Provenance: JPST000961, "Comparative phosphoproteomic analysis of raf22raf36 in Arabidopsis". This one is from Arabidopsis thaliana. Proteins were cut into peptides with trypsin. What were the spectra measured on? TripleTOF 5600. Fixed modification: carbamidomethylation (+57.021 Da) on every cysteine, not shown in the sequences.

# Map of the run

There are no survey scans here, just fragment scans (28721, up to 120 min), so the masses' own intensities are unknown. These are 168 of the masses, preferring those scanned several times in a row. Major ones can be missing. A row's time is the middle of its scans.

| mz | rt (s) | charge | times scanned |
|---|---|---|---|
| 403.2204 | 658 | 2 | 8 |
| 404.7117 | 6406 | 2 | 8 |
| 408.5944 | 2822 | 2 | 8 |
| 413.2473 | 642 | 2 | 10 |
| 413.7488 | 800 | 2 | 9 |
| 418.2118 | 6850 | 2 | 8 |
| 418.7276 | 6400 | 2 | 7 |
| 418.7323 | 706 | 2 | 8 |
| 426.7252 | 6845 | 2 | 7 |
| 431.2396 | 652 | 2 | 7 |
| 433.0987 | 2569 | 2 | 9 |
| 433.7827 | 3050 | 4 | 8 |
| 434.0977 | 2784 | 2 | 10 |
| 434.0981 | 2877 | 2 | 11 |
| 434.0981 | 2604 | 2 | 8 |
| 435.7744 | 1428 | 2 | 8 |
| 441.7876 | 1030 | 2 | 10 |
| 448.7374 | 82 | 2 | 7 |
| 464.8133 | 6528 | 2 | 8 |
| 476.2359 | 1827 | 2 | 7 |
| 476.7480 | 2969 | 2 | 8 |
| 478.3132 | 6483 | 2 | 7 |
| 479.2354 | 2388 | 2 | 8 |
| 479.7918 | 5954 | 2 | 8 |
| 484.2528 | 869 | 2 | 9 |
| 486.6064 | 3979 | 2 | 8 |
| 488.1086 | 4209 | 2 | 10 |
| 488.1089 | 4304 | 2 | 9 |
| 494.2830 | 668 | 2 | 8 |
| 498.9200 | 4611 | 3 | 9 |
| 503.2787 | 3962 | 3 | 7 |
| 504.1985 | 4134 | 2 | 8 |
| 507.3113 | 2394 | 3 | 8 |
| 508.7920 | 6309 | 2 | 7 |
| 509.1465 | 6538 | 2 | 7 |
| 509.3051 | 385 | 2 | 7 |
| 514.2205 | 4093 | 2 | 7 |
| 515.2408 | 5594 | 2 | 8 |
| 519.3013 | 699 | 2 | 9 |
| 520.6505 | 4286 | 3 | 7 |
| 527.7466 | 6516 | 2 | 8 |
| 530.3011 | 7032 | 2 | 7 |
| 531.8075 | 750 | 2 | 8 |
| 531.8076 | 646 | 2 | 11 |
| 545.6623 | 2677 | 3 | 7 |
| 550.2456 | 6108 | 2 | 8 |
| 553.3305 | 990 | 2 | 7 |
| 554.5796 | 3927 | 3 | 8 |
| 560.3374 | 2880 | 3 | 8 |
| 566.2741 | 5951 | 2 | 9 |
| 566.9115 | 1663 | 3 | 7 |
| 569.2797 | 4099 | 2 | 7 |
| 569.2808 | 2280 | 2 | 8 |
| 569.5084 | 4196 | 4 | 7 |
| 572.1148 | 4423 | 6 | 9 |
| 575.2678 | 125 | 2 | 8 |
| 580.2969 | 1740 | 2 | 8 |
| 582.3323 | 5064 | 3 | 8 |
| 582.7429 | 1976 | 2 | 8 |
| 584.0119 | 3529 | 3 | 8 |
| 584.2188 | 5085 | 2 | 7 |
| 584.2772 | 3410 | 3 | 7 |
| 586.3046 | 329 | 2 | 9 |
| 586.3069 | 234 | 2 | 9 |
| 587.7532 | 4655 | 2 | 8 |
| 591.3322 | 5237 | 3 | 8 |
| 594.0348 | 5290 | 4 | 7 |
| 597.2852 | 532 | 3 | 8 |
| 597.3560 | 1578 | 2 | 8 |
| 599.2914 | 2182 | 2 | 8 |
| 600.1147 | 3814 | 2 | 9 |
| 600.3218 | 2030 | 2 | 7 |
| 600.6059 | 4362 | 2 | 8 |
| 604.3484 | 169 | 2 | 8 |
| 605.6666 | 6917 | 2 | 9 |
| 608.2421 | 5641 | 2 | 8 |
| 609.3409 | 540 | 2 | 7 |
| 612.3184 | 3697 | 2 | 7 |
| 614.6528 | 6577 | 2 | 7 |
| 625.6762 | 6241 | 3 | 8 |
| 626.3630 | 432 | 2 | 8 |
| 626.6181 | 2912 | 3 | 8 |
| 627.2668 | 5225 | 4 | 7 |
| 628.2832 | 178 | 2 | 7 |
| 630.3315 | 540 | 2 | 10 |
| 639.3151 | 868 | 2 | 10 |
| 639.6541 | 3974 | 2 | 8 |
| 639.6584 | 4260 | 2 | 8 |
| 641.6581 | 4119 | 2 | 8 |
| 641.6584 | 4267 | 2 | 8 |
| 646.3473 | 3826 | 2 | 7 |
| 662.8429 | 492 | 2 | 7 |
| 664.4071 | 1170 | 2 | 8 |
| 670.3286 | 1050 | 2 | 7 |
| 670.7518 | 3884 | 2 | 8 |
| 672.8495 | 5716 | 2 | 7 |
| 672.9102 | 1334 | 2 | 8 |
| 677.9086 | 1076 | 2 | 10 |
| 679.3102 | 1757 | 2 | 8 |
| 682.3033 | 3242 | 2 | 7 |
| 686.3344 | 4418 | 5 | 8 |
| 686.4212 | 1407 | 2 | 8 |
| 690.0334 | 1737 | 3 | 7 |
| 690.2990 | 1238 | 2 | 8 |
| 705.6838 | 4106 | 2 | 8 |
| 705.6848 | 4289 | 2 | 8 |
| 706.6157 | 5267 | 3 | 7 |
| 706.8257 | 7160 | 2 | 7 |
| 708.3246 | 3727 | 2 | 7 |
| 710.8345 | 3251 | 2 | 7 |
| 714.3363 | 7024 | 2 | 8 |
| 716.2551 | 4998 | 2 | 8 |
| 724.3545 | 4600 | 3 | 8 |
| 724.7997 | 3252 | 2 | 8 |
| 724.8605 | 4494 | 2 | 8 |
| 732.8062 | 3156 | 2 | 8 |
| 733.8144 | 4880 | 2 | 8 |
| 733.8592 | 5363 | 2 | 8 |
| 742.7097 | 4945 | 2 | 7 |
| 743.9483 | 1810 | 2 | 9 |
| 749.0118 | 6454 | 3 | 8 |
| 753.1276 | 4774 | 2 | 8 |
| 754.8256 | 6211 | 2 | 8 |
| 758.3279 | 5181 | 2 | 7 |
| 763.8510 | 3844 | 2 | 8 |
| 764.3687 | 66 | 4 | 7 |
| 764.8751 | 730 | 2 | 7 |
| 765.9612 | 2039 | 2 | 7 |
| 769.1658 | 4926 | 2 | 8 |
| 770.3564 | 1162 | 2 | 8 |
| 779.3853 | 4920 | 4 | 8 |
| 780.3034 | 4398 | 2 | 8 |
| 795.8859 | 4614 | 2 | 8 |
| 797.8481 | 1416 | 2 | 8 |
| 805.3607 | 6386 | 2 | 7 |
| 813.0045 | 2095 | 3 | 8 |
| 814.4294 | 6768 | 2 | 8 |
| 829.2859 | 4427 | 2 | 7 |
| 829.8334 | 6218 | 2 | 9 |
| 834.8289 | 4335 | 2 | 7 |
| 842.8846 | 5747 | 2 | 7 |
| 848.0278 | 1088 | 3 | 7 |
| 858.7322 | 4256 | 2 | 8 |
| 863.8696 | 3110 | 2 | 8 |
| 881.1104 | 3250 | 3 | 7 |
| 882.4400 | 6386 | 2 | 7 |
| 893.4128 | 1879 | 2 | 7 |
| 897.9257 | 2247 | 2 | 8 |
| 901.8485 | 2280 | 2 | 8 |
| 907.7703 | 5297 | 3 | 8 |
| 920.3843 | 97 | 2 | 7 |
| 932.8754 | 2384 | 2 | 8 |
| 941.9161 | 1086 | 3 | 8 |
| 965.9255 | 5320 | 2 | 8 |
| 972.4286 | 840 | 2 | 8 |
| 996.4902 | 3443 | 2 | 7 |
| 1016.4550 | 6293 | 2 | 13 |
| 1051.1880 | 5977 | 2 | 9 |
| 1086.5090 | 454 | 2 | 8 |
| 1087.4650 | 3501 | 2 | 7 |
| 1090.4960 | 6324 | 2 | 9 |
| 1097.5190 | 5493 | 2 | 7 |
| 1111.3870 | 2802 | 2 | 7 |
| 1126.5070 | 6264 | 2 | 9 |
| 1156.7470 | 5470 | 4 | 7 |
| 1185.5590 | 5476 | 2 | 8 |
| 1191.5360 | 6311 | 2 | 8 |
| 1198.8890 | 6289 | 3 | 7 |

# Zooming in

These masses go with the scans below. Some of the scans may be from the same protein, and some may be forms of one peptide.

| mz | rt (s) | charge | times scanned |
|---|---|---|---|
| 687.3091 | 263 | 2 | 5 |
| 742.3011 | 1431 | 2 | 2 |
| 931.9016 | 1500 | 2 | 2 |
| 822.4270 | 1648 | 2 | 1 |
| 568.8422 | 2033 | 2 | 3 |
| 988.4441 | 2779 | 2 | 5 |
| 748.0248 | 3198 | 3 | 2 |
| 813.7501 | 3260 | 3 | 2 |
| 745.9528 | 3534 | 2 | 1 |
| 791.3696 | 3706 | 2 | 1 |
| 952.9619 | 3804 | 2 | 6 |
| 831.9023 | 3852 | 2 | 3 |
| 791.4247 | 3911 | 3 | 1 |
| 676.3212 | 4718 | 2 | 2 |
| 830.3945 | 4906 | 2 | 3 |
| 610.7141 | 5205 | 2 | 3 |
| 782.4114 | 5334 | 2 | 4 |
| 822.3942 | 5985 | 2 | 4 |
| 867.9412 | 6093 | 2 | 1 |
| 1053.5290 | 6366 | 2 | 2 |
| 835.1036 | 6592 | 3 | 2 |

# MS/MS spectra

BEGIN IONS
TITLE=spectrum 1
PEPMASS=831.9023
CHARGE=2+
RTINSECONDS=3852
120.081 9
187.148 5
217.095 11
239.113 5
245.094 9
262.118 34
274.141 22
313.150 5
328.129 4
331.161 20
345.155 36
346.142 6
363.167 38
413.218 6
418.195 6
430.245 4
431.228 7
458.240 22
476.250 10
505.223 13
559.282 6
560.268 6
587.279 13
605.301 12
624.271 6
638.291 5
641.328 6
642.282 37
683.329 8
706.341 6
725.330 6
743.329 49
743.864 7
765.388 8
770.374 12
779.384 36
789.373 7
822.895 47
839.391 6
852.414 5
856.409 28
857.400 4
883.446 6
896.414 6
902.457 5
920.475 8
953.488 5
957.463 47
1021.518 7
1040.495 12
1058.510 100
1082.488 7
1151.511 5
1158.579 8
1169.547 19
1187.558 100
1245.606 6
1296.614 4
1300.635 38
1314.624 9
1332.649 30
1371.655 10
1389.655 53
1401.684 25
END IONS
Annotation:
| m/z | ion |
|---|---|
| 274.141 | y3 +PAS |
| 331.161 | y4 +G |
| 418.195 | y5 +S |
| 505.223 | y6 +S |
| 642.282 | y7 +H |
| 743.329 | y8 +T |
| 856.409 | y9 +L |
| 957.463 | y10 +T |
| 1058.510 | y11 +T |
| 1187.558 | y12 +E |
| 1300.635 | y13 +L |
| 1401.684 | y14 +T |
| 262.118 | b2 +FN |
| 363.167 | b3 +T |
| 476.250 | b4 +L |
| 605.301 | b5 +E |
| 706.341 | b6 +T |
| 920.475 | b8 +TL |
| 1021.518 | b9 +T |
| 1158.579 | b10 +H |
| 1245.606 | b11 +S |
| 1332.649 | b12 +S |
| 1389.655 | b13 +G |
| 743.864 | b14++ +P |
| 779.384 | b15++ +A |
| 313.150 | y4-H2O |
| 624.271 | y7-H2O |
| 725.330 | y8-H2O |
| 1040.495 | y11-H2O |
| 1169.547 | y12-H2O |
| 245.094 | b2-NH3 |
| 345.155 | b3-H2O |
| 346.142 | b3-NH3 |
| 458.240 | b4-H2O |
| 587.279 | b5-H2O |
| 789.373 | b7-H2O |
| 902.457 | b8-H2O |
| 1314.624 | b12-H2O |
| 1371.655 | b13-H2O |
| 770.374 | b15-H2O++ |
| 822.895 | p-H2O++ |
| 239.113 | int TH |
| 120.081 | imm. F |
Plausible peptides:
  FNTLETTLTHSSGPAS (99%)

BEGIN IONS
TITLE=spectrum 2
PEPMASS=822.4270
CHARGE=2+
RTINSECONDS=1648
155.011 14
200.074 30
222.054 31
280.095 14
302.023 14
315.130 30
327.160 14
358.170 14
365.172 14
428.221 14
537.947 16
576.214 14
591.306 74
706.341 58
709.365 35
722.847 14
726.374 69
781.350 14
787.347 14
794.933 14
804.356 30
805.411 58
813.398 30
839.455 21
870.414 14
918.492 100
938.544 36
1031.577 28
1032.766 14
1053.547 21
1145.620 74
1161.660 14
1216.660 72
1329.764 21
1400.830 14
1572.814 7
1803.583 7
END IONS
Annotation:
| m/z | ion |
|---|---|
| 591.306 | y5 |
| 706.341 | y6 +D |
| 805.411 | y7 +V |
| 918.492 | y8 +L |
| 1031.577 | y9 +L |
| 1145.620 | y10 +N |
| 1216.660 | y11 +A |
| 1329.764 | y12 +L |
| 315.130 | b3 +NAE |
| 428.221 | b4 +L |
| 726.374 | b7 +ANL |
| 839.455 | b8 +L |
| 938.544 | b9 +V |
| 1053.547 | b10 +D |
| 709.365 | b7-NH3 |
Plausible peptides:
  NAELANLLVDPEFAK (90%)

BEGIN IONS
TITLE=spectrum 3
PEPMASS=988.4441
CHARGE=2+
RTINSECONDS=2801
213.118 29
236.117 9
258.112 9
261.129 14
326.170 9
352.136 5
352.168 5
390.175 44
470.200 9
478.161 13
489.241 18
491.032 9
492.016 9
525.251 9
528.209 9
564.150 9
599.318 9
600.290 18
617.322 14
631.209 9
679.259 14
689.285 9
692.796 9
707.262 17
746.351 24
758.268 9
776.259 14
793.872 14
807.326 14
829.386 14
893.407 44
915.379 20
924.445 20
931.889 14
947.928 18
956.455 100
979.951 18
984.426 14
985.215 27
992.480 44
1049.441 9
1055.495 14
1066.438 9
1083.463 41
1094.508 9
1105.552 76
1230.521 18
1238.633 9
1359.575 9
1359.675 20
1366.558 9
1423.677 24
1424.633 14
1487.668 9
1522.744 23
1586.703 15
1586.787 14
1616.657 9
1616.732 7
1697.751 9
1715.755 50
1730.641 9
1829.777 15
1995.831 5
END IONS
Annotation:
| m/z | ion |
|---|---|
| 617.322 | y5 |
| 893.407 | y7 +M[Oxidation]E |
| 992.480 | y8 +V |
| 1105.552 | y9 +L |
| 931.889 | y15++ |
| 984.426 | b8 |
| 1083.463 | b9 +V |
| 1230.521 | b10 +M[Oxidation] |
| 1359.575 | b11 +E |
| 1616.657 | b13 +QE |
| 1829.777 | b15 +NV |
| 599.318 | y5-H2O |
| 600.290 | y5-NH3 |
| 1066.438 | b9-NH3 |
| 1055.495 | a9 |
| 489.241 | int LVM[Oxidation]E |
Plausible peptides:
  LMEYGNM[Dioxidation]LVM[Oxidation]EQENVK (65%)
  LM[Dioxidation]EYGNMLVM[Oxidation]EQENVK (20%)
  other (15%)
Positional isomers that this scan does not fully resolve.

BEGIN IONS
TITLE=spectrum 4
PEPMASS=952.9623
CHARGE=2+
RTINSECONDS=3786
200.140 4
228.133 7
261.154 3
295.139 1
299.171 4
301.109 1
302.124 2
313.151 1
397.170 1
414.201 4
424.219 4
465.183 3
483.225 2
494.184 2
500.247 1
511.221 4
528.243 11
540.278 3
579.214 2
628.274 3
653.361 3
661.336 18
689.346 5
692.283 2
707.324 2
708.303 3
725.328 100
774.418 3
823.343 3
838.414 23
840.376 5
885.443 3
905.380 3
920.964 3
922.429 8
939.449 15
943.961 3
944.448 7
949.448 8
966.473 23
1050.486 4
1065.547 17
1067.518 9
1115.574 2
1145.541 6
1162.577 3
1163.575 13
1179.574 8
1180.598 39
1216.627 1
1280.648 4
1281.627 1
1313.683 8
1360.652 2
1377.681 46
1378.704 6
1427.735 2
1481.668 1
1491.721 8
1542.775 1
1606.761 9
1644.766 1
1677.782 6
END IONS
Annotation:
| m/z | ion |
|---|---|
| 261.154 | y2 +NK |
| 424.219 | y3 +Y |
| 628.274 | y5 +GM[Oxidation] |
| 725.328 | y6 +P |
| 838.414 | y7 +L |
| 966.473 | y8 +Q |
| 1065.547 | y9 +V |
| 1179.574 | y10 +N |
| 1280.648 | y11 +T |
| 1377.681 | y12 +P |
| 689.346 | y12++ |
| 1491.721 | y13 +N |
| 1606.761 | y14 +D |
| 1677.782 | y15 +A |
| 228.133 | b2 +NI |
| 299.171 | b3 +A |
| 414.201 | b4 +D |
| 528.243 | b5 +N |
| 840.376 | b8 +PTN |
| 939.449 | b9 +V |
| 1067.518 | b10 +Q |
| 1180.598 | b11 +L |
| 1644.766 | b15 |
| 708.303 | y6-NH3 |
| 774.418 | y7-CH4SO |
| 949.448 | y8-NH3 |
| 1216.627 | y11-CH4SO |
| 1313.683 | y12-CH4SO |
| 1360.652 | y12-NH3 |
| 1427.735 | y13-CH4SO |
| 397.170 | b4-NH3 |
| 511.221 | b5-NH3 |
| 823.343 | b8-NH3 |
| 922.429 | b9-NH3 |
| 1050.486 | b10-NH3 |
| 1162.577 | b11-H2O |
| 1163.575 | b11-NH3 |
| 200.140 | a2 |
| 500.247 | a5 |
| 920.964 | p-CH4SO++ |
| 943.961 | p-H2O++ |
| 944.448 | p-NH3++ |
| 295.139 | int NPT-H2O |
| 313.151 | int NPT |
| 465.183 | int PGM[Oxidation]Y |
| 540.278 | int PTNVQ |
| 653.361 | int PTNVQL |
Plausible peptides:
  NIADNPTNVQLPGM[Oxidation]YNK (98%)

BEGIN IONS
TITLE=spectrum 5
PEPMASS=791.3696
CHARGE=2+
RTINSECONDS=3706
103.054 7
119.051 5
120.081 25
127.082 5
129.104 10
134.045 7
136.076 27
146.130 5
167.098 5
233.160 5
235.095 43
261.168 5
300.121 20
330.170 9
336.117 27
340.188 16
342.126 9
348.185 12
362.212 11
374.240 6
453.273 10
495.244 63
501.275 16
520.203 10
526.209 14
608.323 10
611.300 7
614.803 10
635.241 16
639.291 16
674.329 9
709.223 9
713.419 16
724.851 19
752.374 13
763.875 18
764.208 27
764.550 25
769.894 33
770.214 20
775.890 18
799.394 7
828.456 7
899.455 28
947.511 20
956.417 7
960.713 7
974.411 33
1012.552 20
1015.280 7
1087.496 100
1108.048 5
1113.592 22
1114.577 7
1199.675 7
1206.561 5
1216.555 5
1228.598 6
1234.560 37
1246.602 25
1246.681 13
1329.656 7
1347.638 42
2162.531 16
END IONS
Annotation:
| m/z | ion |
|---|---|
| 134.045 | y1 +D |
| 235.095 | y2 +T |
| 495.244 | y4 +FL |
| 608.323 | y5 +I |
| 947.511 | y8 +PEL |
| 1246.602 | y11 +PSD |
| 336.117 | b3 +DGY |
| 520.203 | b5 +PS |
| 635.241 | b6 +D |
| 974.411 | b9 +PEL |
| 1087.496 | b10 +I |
| 1234.560 | b11 +F |
| 1347.638 | b12 +L |
| 330.170 | y3-H2O |
| 1228.598 | y11-H2O |
| 956.417 | b9-H2O |
| 1216.555 | b11-H2O |
| 1329.656 | b12-H2O |
| 1206.561 | a11 |
| 300.121 | int PSD |
| 340.188 | int PEL |
| 374.240 | int LIF |
| 453.273 | int PELI |
| 713.419 | int PELIFL |
| 120.081 | imm. F |
| 136.076 | imm. Y |
Plausible peptides:
  DGYPSDPELIFLTD (99%)

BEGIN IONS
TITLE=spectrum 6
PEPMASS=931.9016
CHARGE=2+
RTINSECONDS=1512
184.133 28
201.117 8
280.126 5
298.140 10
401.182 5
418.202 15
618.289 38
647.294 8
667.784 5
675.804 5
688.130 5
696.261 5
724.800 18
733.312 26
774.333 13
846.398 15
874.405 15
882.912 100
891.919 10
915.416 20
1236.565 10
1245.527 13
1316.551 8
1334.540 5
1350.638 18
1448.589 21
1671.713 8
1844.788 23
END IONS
Annotation:
| m/z | ion |
|---|---|
| 418.202 | y3 +NER |
| 618.289 | y5 +AE |
| 733.312 | y6 +D |
| 846.398 | y7 +L |
| 1334.540 | y11 |
| 667.784 | y11++ |
| 1448.589 | y13 +GG |
| 724.800 | y13++ |
| 774.333 | y14++ +V |
| 874.405 | y16++ +LS |
| 1245.527 | b12 |
| 1316.551 | b13 +A |
| 401.182 | y3-NH3 |
| 915.416 | y8-H3PO4 |
| 1236.565 | y11-H3PO4 |
| 647.294 | y12-H3PO4++ |
| 675.804 | y13-H3PO4++ |
| 298.140 | b3-H2O |
| 882.912 | p-H3PO4++ |
Plausible peptides:
  DLSVGGPSHS[Phospho]LDAENER (85%)
  DLSVGGPS[Phospho]HSLDAENER (10%)
Positional isomers that this scan does not fully resolve.

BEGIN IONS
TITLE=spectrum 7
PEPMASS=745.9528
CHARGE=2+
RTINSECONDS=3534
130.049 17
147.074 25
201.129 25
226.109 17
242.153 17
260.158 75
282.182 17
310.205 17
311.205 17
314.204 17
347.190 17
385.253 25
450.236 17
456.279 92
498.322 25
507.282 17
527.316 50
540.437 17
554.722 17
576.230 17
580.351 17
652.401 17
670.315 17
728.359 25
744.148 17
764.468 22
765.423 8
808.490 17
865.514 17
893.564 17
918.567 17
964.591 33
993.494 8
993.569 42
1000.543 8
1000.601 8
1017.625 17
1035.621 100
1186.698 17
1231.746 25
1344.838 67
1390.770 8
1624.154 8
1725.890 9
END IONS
Annotation:
| m/z | ion |
|---|---|
| 147.074 | y1 +Q |
| 260.158 | y2 +L |
| 456.279 | y4 +PV |
| 527.316 | y5 +A |
| 808.490 | y8 +PLA |
| 865.514 | y9 +G |
| 993.569 | y10 +Q |
| 314.204 | b3 +SLL |
| 498.322 | b5 +AL |
| 964.591 | b10 |
| 1035.621 | b11 +A |
| 1231.746 | b13 +PV |
| 1344.838 | b14 +L |
| 130.049 | y1-NH3 |
| 1017.625 | b11-H2O |
| 282.182 | int PLA |
Plausible peptides:
  SLLALQGPLAAPVLQ (99%)

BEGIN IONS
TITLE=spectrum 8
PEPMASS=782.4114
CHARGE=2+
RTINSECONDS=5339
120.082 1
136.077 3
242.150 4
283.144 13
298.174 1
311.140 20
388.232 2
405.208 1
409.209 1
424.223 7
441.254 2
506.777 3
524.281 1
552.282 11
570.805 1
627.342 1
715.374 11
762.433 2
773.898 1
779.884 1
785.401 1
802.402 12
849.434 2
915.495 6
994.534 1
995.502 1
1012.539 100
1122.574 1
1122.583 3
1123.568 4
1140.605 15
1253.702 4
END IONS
Annotation:
| m/z | ion |
|---|---|
| 388.232 | y4 |
| 715.374 | y7 +PTE |
| 802.402 | y8 +S |
| 915.495 | y9 +L |
| 1012.539 | y10 +P |
| 506.777 | y10++ |
| 1140.605 | y11 +Q |
| 570.805 | y11++ |
| 1253.702 | y12 +I |
| 627.342 | y12++ |
| 311.140 | b2 +FY |
| 424.223 | b3 +I |
| 552.282 | b4 +Q |
| 762.433 | b6 +PL |
| 994.534 | y10-H2O |
| 995.502 | y10-NH3 |
| 1122.583 | y11-H2O |
| 1123.568 | y11-NH3 |
| 283.144 | a2 |
| 773.898 | p-NH3++ |
| 242.150 | int IQ |
| 298.174 | int PLS |
| 120.082 | imm. F |
| 136.077 | imm. Y |
Plausible peptides:
  FYIQPLSPTEAAAR (99%)

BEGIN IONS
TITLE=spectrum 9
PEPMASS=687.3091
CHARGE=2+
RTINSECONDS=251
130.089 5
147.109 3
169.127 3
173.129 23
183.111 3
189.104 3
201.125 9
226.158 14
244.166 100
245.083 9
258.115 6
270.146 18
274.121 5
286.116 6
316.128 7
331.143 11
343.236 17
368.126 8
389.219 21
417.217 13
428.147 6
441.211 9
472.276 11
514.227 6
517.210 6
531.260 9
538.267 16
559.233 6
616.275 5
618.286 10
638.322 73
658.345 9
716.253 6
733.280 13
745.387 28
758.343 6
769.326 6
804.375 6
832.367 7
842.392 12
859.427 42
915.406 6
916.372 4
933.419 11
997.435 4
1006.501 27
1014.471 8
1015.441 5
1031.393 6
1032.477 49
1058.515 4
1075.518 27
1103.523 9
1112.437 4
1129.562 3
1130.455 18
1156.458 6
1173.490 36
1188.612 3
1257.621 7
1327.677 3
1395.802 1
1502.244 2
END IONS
Annotation:
| m/z | ion |
|---|---|
| 244.166 | y2 +PK |
| 343.236 | y3 +V |
| 472.276 | y4 +E |
| 658.345 | y5 +W |
| 745.387 | y6 +S |
| 859.427 | y7 +N |
| 1006.501 | y8 +F |
| 1173.490 | y9 +S[Phospho] |
| 201.125 | b2 +SL |
| 368.126 | b3 +S[Phospho] |
| 716.253 | b6 +FNS |
| 1031.393 | b8 +WE |
| 1130.455 | b9 +V |
| 130.089 | y1-NH3 |
| 842.392 | y7-NH3 |
| 1075.518 | y9-H3PO4 |
| 1156.458 | y9-NH3 |
| 538.267 | y9-H3PO4++ |
| 1188.612 | y10-H3PO4 |
| 183.111 | b2-H2O |
| 270.146 | b3-H3PO4 |
| 417.217 | b4-H3PO4 |
| 531.260 | b5-H3PO4 |
| 618.286 | b6-H3PO4 |
| 804.375 | b7-H3PO4 |
| 933.419 | b8-H3PO4 |
| 1032.477 | b9-H3PO4 |
| 1112.437 | b9-H2O |
| 173.129 | a2 |
| 638.322 | p-H3PO4++ |
| 316.128 | int WE |
Plausible peptides:
  SLS[Phospho]FNSWEVPK (99%)

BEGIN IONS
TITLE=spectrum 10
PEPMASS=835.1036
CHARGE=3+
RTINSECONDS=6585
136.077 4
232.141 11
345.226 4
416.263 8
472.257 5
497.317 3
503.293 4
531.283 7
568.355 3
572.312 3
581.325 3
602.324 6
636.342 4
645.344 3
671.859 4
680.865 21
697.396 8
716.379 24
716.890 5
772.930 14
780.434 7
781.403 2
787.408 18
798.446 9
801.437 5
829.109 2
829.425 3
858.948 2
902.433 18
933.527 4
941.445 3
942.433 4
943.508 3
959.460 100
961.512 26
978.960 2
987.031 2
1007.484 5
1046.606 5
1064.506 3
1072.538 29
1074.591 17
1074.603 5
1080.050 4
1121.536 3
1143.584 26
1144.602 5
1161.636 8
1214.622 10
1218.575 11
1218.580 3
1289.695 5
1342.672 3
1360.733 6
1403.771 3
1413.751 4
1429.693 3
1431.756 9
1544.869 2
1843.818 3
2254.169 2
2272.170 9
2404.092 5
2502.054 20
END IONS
Annotation:
| m/z | ion |
|---|---|
| 232.141 | y2 +GR |
| 345.226 | y3 +I |
| 416.263 | y4 +A |
| 531.283 | y5 +D |
| 602.324 | y6 +A |
| 716.379 | y7 +N |
| 787.408 | y8 +A |
| 902.433 | y9 +D |
| 959.460 | y10 +G |
| 1072.538 | y11 +L |
| 1143.584 | y12 +A |
| 1214.622 | y13 +A |
| 1342.672 | y14 +Q |
| 1429.693 | y15 +S |
| 497.317 | b4 |
| 568.355 | b5 +A |
| 697.396 | b6 +E |
| 798.446 | b7 +T |
| 961.512 | b8 +Y |
| 1074.591 | b9 +L |
| 1161.636 | b10 +S |
| 581.325 | b10++ |
| 1289.695 | b11 +Q |
| 645.344 | b11++ |
| 1360.733 | b12 +A |
| 680.865 | b12++ |
| 1431.756 | b13 +A |
| 1544.869 | b14 +L |
| 772.930 | b14++ |
| 801.437 | b15++ +G |
| 858.948 | b16++ +D |
| 1080.050 | b21++ |
| 2272.170 | b22 +I |
| 941.445 | y10-H2O |
| 942.433 | y10-NH3 |
| 780.434 | b7-H2O |
| 943.508 | b8-H2O |
| 472.257 | b8-H2O++ |
| 1144.602 | b10-NH3 |
| 572.312 | b10-H2O++ |
| 636.342 | b11-H2O++ |
| 671.859 | b12-H2O++ |
| 1413.751 | b13-H2O |
| 2254.169 | b22-H2O |
| 1046.606 | a9 |
| 1403.771 | a13 |
| 829.109 | p-H2O+++ |
| 829.425 | p-NH3+++ |
| 136.077 | imm. Y |
Plausible peptides:
  RVQLAETYLSQAALGDANADAIGR (99%)

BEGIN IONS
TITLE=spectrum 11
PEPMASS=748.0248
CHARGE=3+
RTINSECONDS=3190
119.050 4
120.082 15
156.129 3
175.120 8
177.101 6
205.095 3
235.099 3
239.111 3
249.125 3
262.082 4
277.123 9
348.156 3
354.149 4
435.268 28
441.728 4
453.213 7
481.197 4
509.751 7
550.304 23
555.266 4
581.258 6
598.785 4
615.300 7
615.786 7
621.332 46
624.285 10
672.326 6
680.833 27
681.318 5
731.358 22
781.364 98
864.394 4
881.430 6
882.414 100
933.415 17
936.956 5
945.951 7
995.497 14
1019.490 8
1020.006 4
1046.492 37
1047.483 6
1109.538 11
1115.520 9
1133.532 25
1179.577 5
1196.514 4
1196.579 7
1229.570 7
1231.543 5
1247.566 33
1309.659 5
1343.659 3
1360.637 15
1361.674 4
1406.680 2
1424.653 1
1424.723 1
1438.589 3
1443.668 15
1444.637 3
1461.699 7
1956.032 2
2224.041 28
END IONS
Annotation:
| m/z | ion |
|---|---|
| 175.120 | y1 +R |
| 435.268 | y3 +FL |
| 550.304 | y4 +D |
| 621.332 | y5 +A |
| 781.364 | y6 +C |
| 882.414 | y7 +T |
| 995.497 | y8 +L |
| 1109.538 | y9 +N |
| 555.266 | y9++ |
| 1196.579 | y10 +S |
| 598.785 | y10++ |
| 1309.659 | y11 +I |
| 881.430 | y15++ |
| 945.951 | y16++ +E |
| 1019.490 | y17++ +F |
| 205.095 | b2 +GF |
| 681.318 | b6 |
| 933.415 | b8 +HD |
| 1046.492 | b9 +I |
| 1133.532 | b10 +S |
| 1247.566 | b11 +N |
| 624.285 | b11++ |
| 1360.637 | b12 +L |
| 680.833 | b12++ |
| 1461.699 | b13 +T |
| 731.358 | b13++ |
| 864.394 | y7-H2O |
| 1406.680 | y12-H2O |
| 936.956 | y16-H2O++ |
| 1115.520 | b10-H2O |
| 1229.570 | b11-H2O |
| 615.786 | b11-NH3++ |
| 672.326 | b12-NH3++ |
| 1443.668 | b13-H2O |
| 177.101 | a2 |
| 239.111 | int TH |
| 120.082 | imm. F |
Plausible peptides:
  GFFEVTHDISNLTCADFLR (99%)

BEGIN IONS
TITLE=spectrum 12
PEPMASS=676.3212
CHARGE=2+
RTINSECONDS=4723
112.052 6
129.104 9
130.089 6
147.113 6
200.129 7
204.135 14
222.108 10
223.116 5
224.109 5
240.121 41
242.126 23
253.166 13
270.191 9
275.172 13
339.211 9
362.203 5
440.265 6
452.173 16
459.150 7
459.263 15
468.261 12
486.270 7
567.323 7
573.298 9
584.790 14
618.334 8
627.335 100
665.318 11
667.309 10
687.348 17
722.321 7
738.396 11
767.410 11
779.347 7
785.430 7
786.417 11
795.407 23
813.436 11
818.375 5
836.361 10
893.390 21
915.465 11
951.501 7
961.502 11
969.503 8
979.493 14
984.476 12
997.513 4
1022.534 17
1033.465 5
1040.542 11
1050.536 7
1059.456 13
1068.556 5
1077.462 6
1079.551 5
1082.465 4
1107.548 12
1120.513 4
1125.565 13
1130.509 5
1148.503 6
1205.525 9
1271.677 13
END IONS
Annotation:
| m/z | ion |
|---|---|
| 147.113 | y1 +K |
| 204.135 | y2 +G |
| 275.172 | y3 +A |
| 362.203 | y4 +S |
| 459.263 | y5 +P |
| 573.298 | y7 +GG |
| 687.348 | y9 +GG |
| 786.417 | y10 +V |
| 915.465 | y11 +E |
| 1082.465 | y12 +S[Phospho] |
| 270.191 | b2 +LR |
| 722.321 | b6 |
| 779.347 | b7 +G |
| 836.361 | b8 +G |
| 893.390 | b9 +G |
| 1077.462 | b11 +PS |
| 1148.503 | b12 +A |
| 1205.525 | b13 +G |
| 129.104 | y1-H2O |
| 130.089 | y1-NH3 |
| 984.476 | y12-H3PO4 |
| 253.166 | b2-NH3 |
| 339.211 | b3-H3PO4 |
| 468.261 | b4-H3PO4 |
| 567.323 | b5-H3PO4 |
| 738.396 | b8-H3PO4 |
| 795.407 | b9-H3PO4 |
| 979.493 | b11-H3PO4 |
| 1059.456 | b11-H2O |
| 1050.536 | b12-H3PO4 |
| 1130.509 | b12-H2O |
| 1107.548 | b13-H3PO4 |
| 1120.513 | a12 |
| 627.335 | p-H3PO4++ |
| 667.309 | p-H2O++ |
Plausible peptides:
  LRS[Phospho]EVGGGGPSAGK (99%)

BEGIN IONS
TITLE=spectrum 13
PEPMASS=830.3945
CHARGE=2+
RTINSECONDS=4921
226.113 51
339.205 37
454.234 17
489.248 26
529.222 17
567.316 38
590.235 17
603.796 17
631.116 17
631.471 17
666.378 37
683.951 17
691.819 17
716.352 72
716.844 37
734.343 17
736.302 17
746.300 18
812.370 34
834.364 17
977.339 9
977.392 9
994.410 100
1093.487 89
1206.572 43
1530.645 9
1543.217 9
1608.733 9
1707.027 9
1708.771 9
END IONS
Annotation:
| m/z | ion |
|---|---|
| 834.364 | y8 |
| 994.410 | y9 +C |
| 1093.487 | y10 +V |
| 1206.572 | y11 +I |
| 603.796 | y11++ |
| 716.352 | y13++ +PQ |
| 454.234 | b4 |
| 567.316 | b5 +I |
| 666.378 | b6 +V |
| 746.300 | y7-NH3 |
| 977.392 | y9-NH3 |
| 339.205 | int LPQ |
Plausible peptides:
  DLPQIVCANCN[Deamidated]GLGK (75%)
  DLPQIVCAN[Deamidated]CNGLGK (10%)
Positional isomers that this scan does not fully resolve.

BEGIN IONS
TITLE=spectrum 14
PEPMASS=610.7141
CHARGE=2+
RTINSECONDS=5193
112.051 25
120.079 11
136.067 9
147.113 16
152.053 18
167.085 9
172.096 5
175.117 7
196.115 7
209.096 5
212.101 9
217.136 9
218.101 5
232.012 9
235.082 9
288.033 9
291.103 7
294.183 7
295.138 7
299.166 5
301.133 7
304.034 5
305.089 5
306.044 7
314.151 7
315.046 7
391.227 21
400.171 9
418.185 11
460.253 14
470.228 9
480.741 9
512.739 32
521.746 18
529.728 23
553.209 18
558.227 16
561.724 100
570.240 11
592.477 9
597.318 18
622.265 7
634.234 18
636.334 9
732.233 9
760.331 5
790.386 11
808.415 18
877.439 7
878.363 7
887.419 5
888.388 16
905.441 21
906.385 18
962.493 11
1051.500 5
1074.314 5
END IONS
Annotation:
| m/z | ion |
|---|---|
| 147.113 | y1 +K |
| 294.183 | y2 +F |
| 391.227 | y3 +P |
| 558.227 | y4 +S[Phospho] |
| 906.385 | y7 +PNH |
| 315.046 | b2 +M[Oxidation]S[Phospho] |
| 1074.314 | b8 |
| 460.253 | y4-H3PO4 |
| 597.318 | y5-H3PO4 |
| 299.166 | y5-H3PO4++ |
| 808.415 | y7-H3PO4 |
| 888.388 | y7-H2O |
| 561.724 | p-H3PO4++ |
| 120.079 | imm. F |
Plausible peptides:
  M[Oxidation]S[Phospho]PNHS[Phospho]PFK (99%)

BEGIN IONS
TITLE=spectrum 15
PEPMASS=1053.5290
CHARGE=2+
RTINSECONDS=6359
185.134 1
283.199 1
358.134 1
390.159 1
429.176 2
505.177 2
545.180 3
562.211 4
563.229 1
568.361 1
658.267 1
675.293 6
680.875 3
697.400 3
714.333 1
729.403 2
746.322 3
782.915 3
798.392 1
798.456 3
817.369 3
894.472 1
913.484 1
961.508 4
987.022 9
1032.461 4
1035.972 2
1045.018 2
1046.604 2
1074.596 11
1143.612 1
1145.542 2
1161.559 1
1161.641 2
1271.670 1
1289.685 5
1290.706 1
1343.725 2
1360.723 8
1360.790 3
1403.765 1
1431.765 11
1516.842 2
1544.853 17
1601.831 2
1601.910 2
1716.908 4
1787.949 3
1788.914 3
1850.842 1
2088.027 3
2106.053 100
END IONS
Relative to scan 10, this peptide measures about 397.25 Da lighter. Recurring here: that scan's b8, b9, b10, b11, b12, b12++, b13 and b14. Moved by the same mass: scan 10's y8 to 390.159 (y4 here), y10 to 562.211 (y6 here), y11 to 675.293 (y7 here), y12 to 746.322 (y8 here), y13 to 817.369 (y9 here).
Annotation:
| m/z | ion |
|---|---|
| 390.159 | y4 |
| 562.211 | y6 +GD |
| 675.293 | y7 +L |
| 746.322 | y8 +A |
| 817.369 | y9 +A |
| 1032.461 | y11 +SQ |
| 1145.542 | y12 +L |
| 1850.842 | y18 |
| 568.361 | b5 |
| 697.400 | b6 +E |
| 798.456 | b7 +T |
| 961.508 | b8 +Y |
| 1074.596 | b9 +L |
| 1161.641 | b10 +S |
| 1289.685 | b11 +Q |
| 1360.723 | b12 +A |
| 680.875 | b12++ |
| 1431.765 | b13 +A |
| 1544.853 | b14 +L |
| 1716.908 | b16 +GD |
| 1787.949 | b17 +A |
| 894.472 | b17++ |
| 987.022 | b19++ +NA |
| 545.180 | y6-NH3 |
| 658.267 | y7-NH3 |
| 1143.612 | b10-H2O |
| 1271.670 | b11-H2O |
| 1046.604 | a9 |
| 1403.765 | a13 |
| 1516.842 | a14 |
| 1045.018 | p-NH3++ |
| 2106.053 | p |
| 358.134 | int GDAN |
Plausible peptides:
  RVQLAETYLSQAALGDANAD (99%)

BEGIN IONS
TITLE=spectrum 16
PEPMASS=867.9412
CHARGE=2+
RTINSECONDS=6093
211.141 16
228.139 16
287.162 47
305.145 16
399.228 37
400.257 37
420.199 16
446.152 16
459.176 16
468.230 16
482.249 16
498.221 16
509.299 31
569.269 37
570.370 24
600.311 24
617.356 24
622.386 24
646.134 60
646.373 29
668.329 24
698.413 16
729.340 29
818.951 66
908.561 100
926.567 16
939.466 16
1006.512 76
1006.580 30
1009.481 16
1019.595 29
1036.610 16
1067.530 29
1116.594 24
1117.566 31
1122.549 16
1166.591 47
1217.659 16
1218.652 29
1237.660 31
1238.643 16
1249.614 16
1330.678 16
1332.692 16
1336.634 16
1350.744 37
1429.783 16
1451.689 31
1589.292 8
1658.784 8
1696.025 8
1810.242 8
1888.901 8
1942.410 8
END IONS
Annotation:
| m/z | ion |
|---|---|
| 569.269 | y5 |
| 668.329 | y6 +V |
| 1249.614 | y11 |
| 1336.634 | y12 +S |
| 1451.689 | y13 +D |
| 399.228 | b4 |
| 729.340 | b7 +SDQ |
| 939.466 | b9 +PI |
| 1067.530 | b10 +Q |
| 1166.591 | b11 +V |
| 1237.660 | b12 +A |
| 1350.744 | b13 +I |
| 400.257 | y4-H3PO4 |
| 570.370 | y6-H3PO4 |
| 698.413 | y7-H3PO4 |
| 908.561 | y9-H3PO4 |
| 1036.610 | y10-H3PO4 |
| 1116.594 | y10-H2O |
| 1117.566 | y10-NH3 |
| 1332.692 | b13-H2O |
| 818.951 | p-H3PO4++ |
| 446.152 | int DSDQ |
| 622.386 | int PIQVAI |
Plausible peptides:
  LGLDSDQPIQVAIAS[Phospho]K (99%)

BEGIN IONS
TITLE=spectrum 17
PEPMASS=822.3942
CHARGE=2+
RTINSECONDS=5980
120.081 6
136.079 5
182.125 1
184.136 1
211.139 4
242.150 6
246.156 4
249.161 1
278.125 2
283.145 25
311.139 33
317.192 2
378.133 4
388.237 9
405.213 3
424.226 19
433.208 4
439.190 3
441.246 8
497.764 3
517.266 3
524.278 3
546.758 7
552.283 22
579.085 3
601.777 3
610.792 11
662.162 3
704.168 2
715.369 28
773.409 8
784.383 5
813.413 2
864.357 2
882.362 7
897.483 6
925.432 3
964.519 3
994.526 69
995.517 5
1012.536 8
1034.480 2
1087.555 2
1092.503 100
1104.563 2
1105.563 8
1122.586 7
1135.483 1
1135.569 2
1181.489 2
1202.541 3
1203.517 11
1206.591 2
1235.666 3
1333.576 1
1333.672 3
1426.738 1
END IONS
Compared with scan 8, this peptide measures about 79.97 Da heavier. The peaks in common include scan 8's b2, b3, b4, y4 and y7. Moved by the same mass, divided by the ion's charge: that scan's y8 to 882.362, y10 to 1092.503, y10++ to 546.758, y11++ to 610.792, y12 to 1333.672.
Annotation:
| m/z | ion |
|---|---|
| 246.156 | y2 +AR |
| 317.192 | y3 +A |
| 388.237 | y4 +A |
| 517.266 | y5 +E |
| 715.369 | y7 +PT |
| 882.362 | y8 +S[Phospho] |
| 1092.503 | y10 +PL |
| 546.758 | y10++ |
| 610.792 | y11++ +Q |
| 1333.672 | y12 +I |
| 311.139 | b2 +FY |
| 424.226 | b3 +I |
| 552.283 | b4 +Q |
| 784.383 | y8-H3PO4 |
| 864.357 | y8-H2O |
| 897.483 | y9-H3PO4 |
| 994.526 | y10-H3PO4 |
| 497.764 | y10-H3PO4++ |
| 1122.586 | y11-H3PO4 |
| 1202.541 | y11-H2O |
| 1203.517 | y11-NH3 |
| 601.777 | y11-H2O++ |
| 1235.666 | y12-H3PO4 |
| 283.145 | a2 |
| 773.409 | p-H3PO4++ |
| 242.150 | int IQ |
| 405.213 | int YIQ |
| 120.081 | imm. F |
Plausible peptides:
  FYIQPLS[Phospho]PTEAAAR (99%)

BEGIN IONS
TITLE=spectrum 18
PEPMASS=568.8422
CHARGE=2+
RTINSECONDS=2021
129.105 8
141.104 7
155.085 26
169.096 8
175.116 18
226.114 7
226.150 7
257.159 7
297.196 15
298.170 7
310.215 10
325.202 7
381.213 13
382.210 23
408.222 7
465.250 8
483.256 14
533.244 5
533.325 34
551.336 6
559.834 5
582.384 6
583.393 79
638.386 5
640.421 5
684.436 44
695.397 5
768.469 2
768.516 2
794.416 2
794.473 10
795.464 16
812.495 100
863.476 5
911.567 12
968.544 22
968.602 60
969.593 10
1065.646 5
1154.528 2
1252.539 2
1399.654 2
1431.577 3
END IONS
Annotation:
| m/z | ion |
|---|---|
| 175.116 | y1 +R |
| 583.393 | y5 |
| 684.436 | y6 +T |
| 812.495 | y7 +Q |
| 911.567 | y8 +V |
| 968.602 | y9 +G |
| 1065.646 | y10 +P |
| 533.325 | y10++ |
| 169.096 | b2 +AP |
| 257.159 | y2-NH3 |
| 794.473 | y7-H2O |
| 795.464 | y7-NH3 |
| 141.104 | a2 |
| 559.834 | p-H2O++ |
| 310.215 | int PVI |
| 382.210 | int PGVQ |
| 483.256 | int PGVQT |
Plausible peptides:
  APGVQTPVIVR (99%)

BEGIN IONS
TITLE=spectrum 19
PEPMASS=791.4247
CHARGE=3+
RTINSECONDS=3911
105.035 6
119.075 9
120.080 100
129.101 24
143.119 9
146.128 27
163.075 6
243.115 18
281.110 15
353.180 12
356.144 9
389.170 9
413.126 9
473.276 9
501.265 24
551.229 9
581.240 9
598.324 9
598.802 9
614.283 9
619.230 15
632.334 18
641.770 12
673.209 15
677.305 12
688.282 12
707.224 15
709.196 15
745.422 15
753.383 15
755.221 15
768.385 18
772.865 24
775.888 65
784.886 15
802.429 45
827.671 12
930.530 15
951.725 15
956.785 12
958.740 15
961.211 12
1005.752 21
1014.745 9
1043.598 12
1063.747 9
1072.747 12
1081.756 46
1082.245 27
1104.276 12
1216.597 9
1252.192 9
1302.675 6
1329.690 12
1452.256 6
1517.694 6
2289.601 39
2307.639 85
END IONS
Annotation:
| m/z | ion |
|---|---|
| 632.334 | y6 |
| 745.422 | y7 +I |
| 802.429 | y8 +G |
| 1043.598 | y10 +LQ |
| 598.324 | b6 |
| 1216.597 | b11 |
| 1329.690 | b12 +I |
Plausible peptides:
  NAGIELRPYDSILQGIDSLAAR (80%)
  other (20%)

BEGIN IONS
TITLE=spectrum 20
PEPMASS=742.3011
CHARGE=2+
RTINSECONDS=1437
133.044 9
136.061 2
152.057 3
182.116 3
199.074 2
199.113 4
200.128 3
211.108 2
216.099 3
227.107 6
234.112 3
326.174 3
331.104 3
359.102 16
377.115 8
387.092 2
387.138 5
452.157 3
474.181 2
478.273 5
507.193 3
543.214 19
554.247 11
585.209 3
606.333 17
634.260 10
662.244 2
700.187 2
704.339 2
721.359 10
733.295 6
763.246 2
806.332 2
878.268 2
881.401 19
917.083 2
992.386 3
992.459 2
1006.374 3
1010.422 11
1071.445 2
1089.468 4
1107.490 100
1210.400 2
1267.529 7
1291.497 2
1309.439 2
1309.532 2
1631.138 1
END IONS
Annotation:
| m/z | ion |
|---|---|
| 478.273 | y4 |
| 606.333 | y6 +GA |
| 721.359 | y7 +D |
| 881.401 | y8 +C |
| 1010.422 | y9 +E |
| 1107.490 | y10 +P |
| 554.247 | y10++ |
| 1267.529 | y11 +C |
| 634.260 | y11++ |
| 377.115 | b3 +DTC |
| 763.246 | b6 +PEC |
| 878.268 | b7 +D |
| 1210.400 | b11 |
| 704.339 | y7-NH3 |
| 1089.468 | y10-H2O |
| 199.074 | b2-H2O |
| 359.102 | b3-H2O |
| 1291.497 | b12-H2O |
| 733.295 | p-H2O++ |
| 133.044 | imm. C(cam) |
Plausible peptides:
  DTCPECDGAGFVR (99%)

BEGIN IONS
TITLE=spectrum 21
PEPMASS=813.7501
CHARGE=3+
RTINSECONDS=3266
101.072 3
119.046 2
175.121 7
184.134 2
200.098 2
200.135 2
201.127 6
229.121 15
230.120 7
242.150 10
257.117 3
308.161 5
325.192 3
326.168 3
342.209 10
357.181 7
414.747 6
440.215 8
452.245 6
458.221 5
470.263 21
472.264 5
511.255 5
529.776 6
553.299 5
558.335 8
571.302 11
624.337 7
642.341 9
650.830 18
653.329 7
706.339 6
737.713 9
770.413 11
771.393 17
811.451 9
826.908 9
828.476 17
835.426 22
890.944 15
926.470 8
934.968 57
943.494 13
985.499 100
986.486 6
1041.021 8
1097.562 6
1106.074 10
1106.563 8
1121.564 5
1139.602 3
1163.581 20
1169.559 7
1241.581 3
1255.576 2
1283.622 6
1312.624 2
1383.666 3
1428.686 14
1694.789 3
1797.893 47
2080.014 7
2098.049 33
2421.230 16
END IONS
Annotation:
| m/z | ion |
|---|---|
| 175.121 | y1 +R |
| 558.335 | y5 |
| 828.476 | y7 +NR |
| 414.747 | y7++ |
| 943.494 | y8 +D |
| 472.264 | y8++ |
| 529.776 | y9++ +D |
| 650.830 | y11++ +NQ |
| 1428.686 | y12 +Q |
| 771.393 | y13++ +L |
| 835.426 | y14++ +Q |
| 1797.893 | y15 +Q |
| 934.968 | y16++ +A |
| 985.499 | y17++ +T |
| 2098.049 | y18 +Q |
| 1106.074 | y19++ +L |
| 737.713 | y19+++ |
| 1163.581 | y20++ +D |
| 229.121 | b2 +ID |
| 470.263 | b4 +LQ |
| 571.302 | b5 +T |
| 642.341 | b6 +A |
| 770.413 | b7 +Q |
| 1139.602 | b10 +QLQ |
| 811.451 | y7-NH3 |
| 926.470 | y8-NH3 |
| 1169.559 | y10-NH3 |
| 1283.622 | y11-NH3 |
| 706.339 | y12-NH3++ |
| 826.908 | y14-NH3++ |
| 890.944 | y15-NH3++ |
| 2080.014 | y18-H2O |
| 1041.021 | y18-NH3++ |
| 1097.562 | y19-NH3++ |
| 452.245 | b4-H2O |
| 553.299 | b5-H2O |
| 624.337 | b6-H2O |
| 201.127 | a2 |
| 242.150 | int LQ |
| 357.181 | int DLQ |
| 101.072 | imm. Q |
Plausible peptides:
  IDLQTAQQLQNQDDNRGNIVR (99%)

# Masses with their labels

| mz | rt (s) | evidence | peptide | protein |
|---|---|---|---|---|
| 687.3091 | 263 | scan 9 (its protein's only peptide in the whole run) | SLS[Phospho]FNSWEVPK | IQM1 (rests on one peptide) |
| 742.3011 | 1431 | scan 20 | DTCPECDGAGFVR | Transmembrane protein (A0A654FXJ4) |
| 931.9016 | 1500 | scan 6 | DLSVGGPSHS[Phospho]LDAENER (site uncertain) | Uncharacterized protein (A0A654EBN1) |
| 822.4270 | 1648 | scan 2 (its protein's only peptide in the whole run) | NAELANLLVDPEFAK | PGD2 (rests on one peptide) |
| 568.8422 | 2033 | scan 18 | APGVQTPVIVR | CAT3 (or a close relative) |
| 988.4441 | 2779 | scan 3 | LMEYGNM[Dioxidation]LVM[Oxidation]EQENVK (site uncertain) | RCA |
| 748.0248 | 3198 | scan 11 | GFFEVTHDISNLTCADFLR | CAT3 (or a close relative) |
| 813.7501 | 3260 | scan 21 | IDLQTAQQLQNQDDNRGNIVR | CRA1 |
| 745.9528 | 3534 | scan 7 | SLLALQGPLAAPVLQ | GDCST |
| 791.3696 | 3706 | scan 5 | DGYPSDPELIFLTD | GGAT1 (or a close relative) |
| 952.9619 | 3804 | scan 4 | NIADNPTNVQLPGM[Oxidation]YNK | RCA |
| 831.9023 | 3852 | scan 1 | FNTLETTLTHSSGPAS | CRA1 |
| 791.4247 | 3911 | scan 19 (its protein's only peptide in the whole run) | NAGIELRPYDSILQGIDSLAAR (uncertain) | APP2, if the peptide is right (rests on one peptide) |
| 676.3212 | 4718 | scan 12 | LRS[Phospho]EVGGGGPSAGK | non-specific serine/threonine protein kinase (Q9C902) |
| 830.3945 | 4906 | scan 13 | DLPQIVCANCN[Deamidated]GLGK (site uncertain) | Transmembrane protein (A0A654FXJ4) |
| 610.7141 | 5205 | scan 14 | M[Oxidation]S[Phospho]PNHS[Phospho]PFK | RS40 |
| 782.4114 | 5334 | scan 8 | FYIQPLSPTEAAAR | PSBQ2 |
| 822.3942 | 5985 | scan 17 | FYIQPLS[Phospho]PTEAAAR | PSBQ2 |
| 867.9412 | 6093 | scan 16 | LGLDSDQPIQVAIAS[Phospho]K | non-specific serine/threonine protein kinase (Q9C902) |
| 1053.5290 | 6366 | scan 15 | RVQLAETYLSQAALGDANAD | RCA |
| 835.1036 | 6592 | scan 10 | RVQLAETYLSQAALGDANADAIGR | RCA |

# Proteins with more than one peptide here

- Scans 1 and 21: 2 peptides of 12S seed storage protein CRA1 (CRA1, P15455). These scans cover residues 230-250 and 448-463 of its 472 residues.
- Scans 3, 4, 10 and 15: 4 peptides of Ribulose bisphosphate carboxylase/oxygenase activase, chloroplastic (RCA, P10896). These scans cover residues 256-272 and 393-432 of its 474 residues.
- Scans 11 and 18: 2 peptides of Catalase-3 (CAT3, Q42547). These scans cover residues 73-102 of its 492 residues. Each could also come from a close relative.
- Scans 12 and 16: 2 peptides of non-specific serine/threonine protein kinase (At3g06620, Q9C902). These scans cover residues 86-99 and 260-275 of its 773 residues.
- Scans 13 and 20: 2 peptides of Transmembrane protein (AN1_LOCUS21006, A0A654FXJ4). These scans cover residues 82-94 and 108-122 of its 129 residues.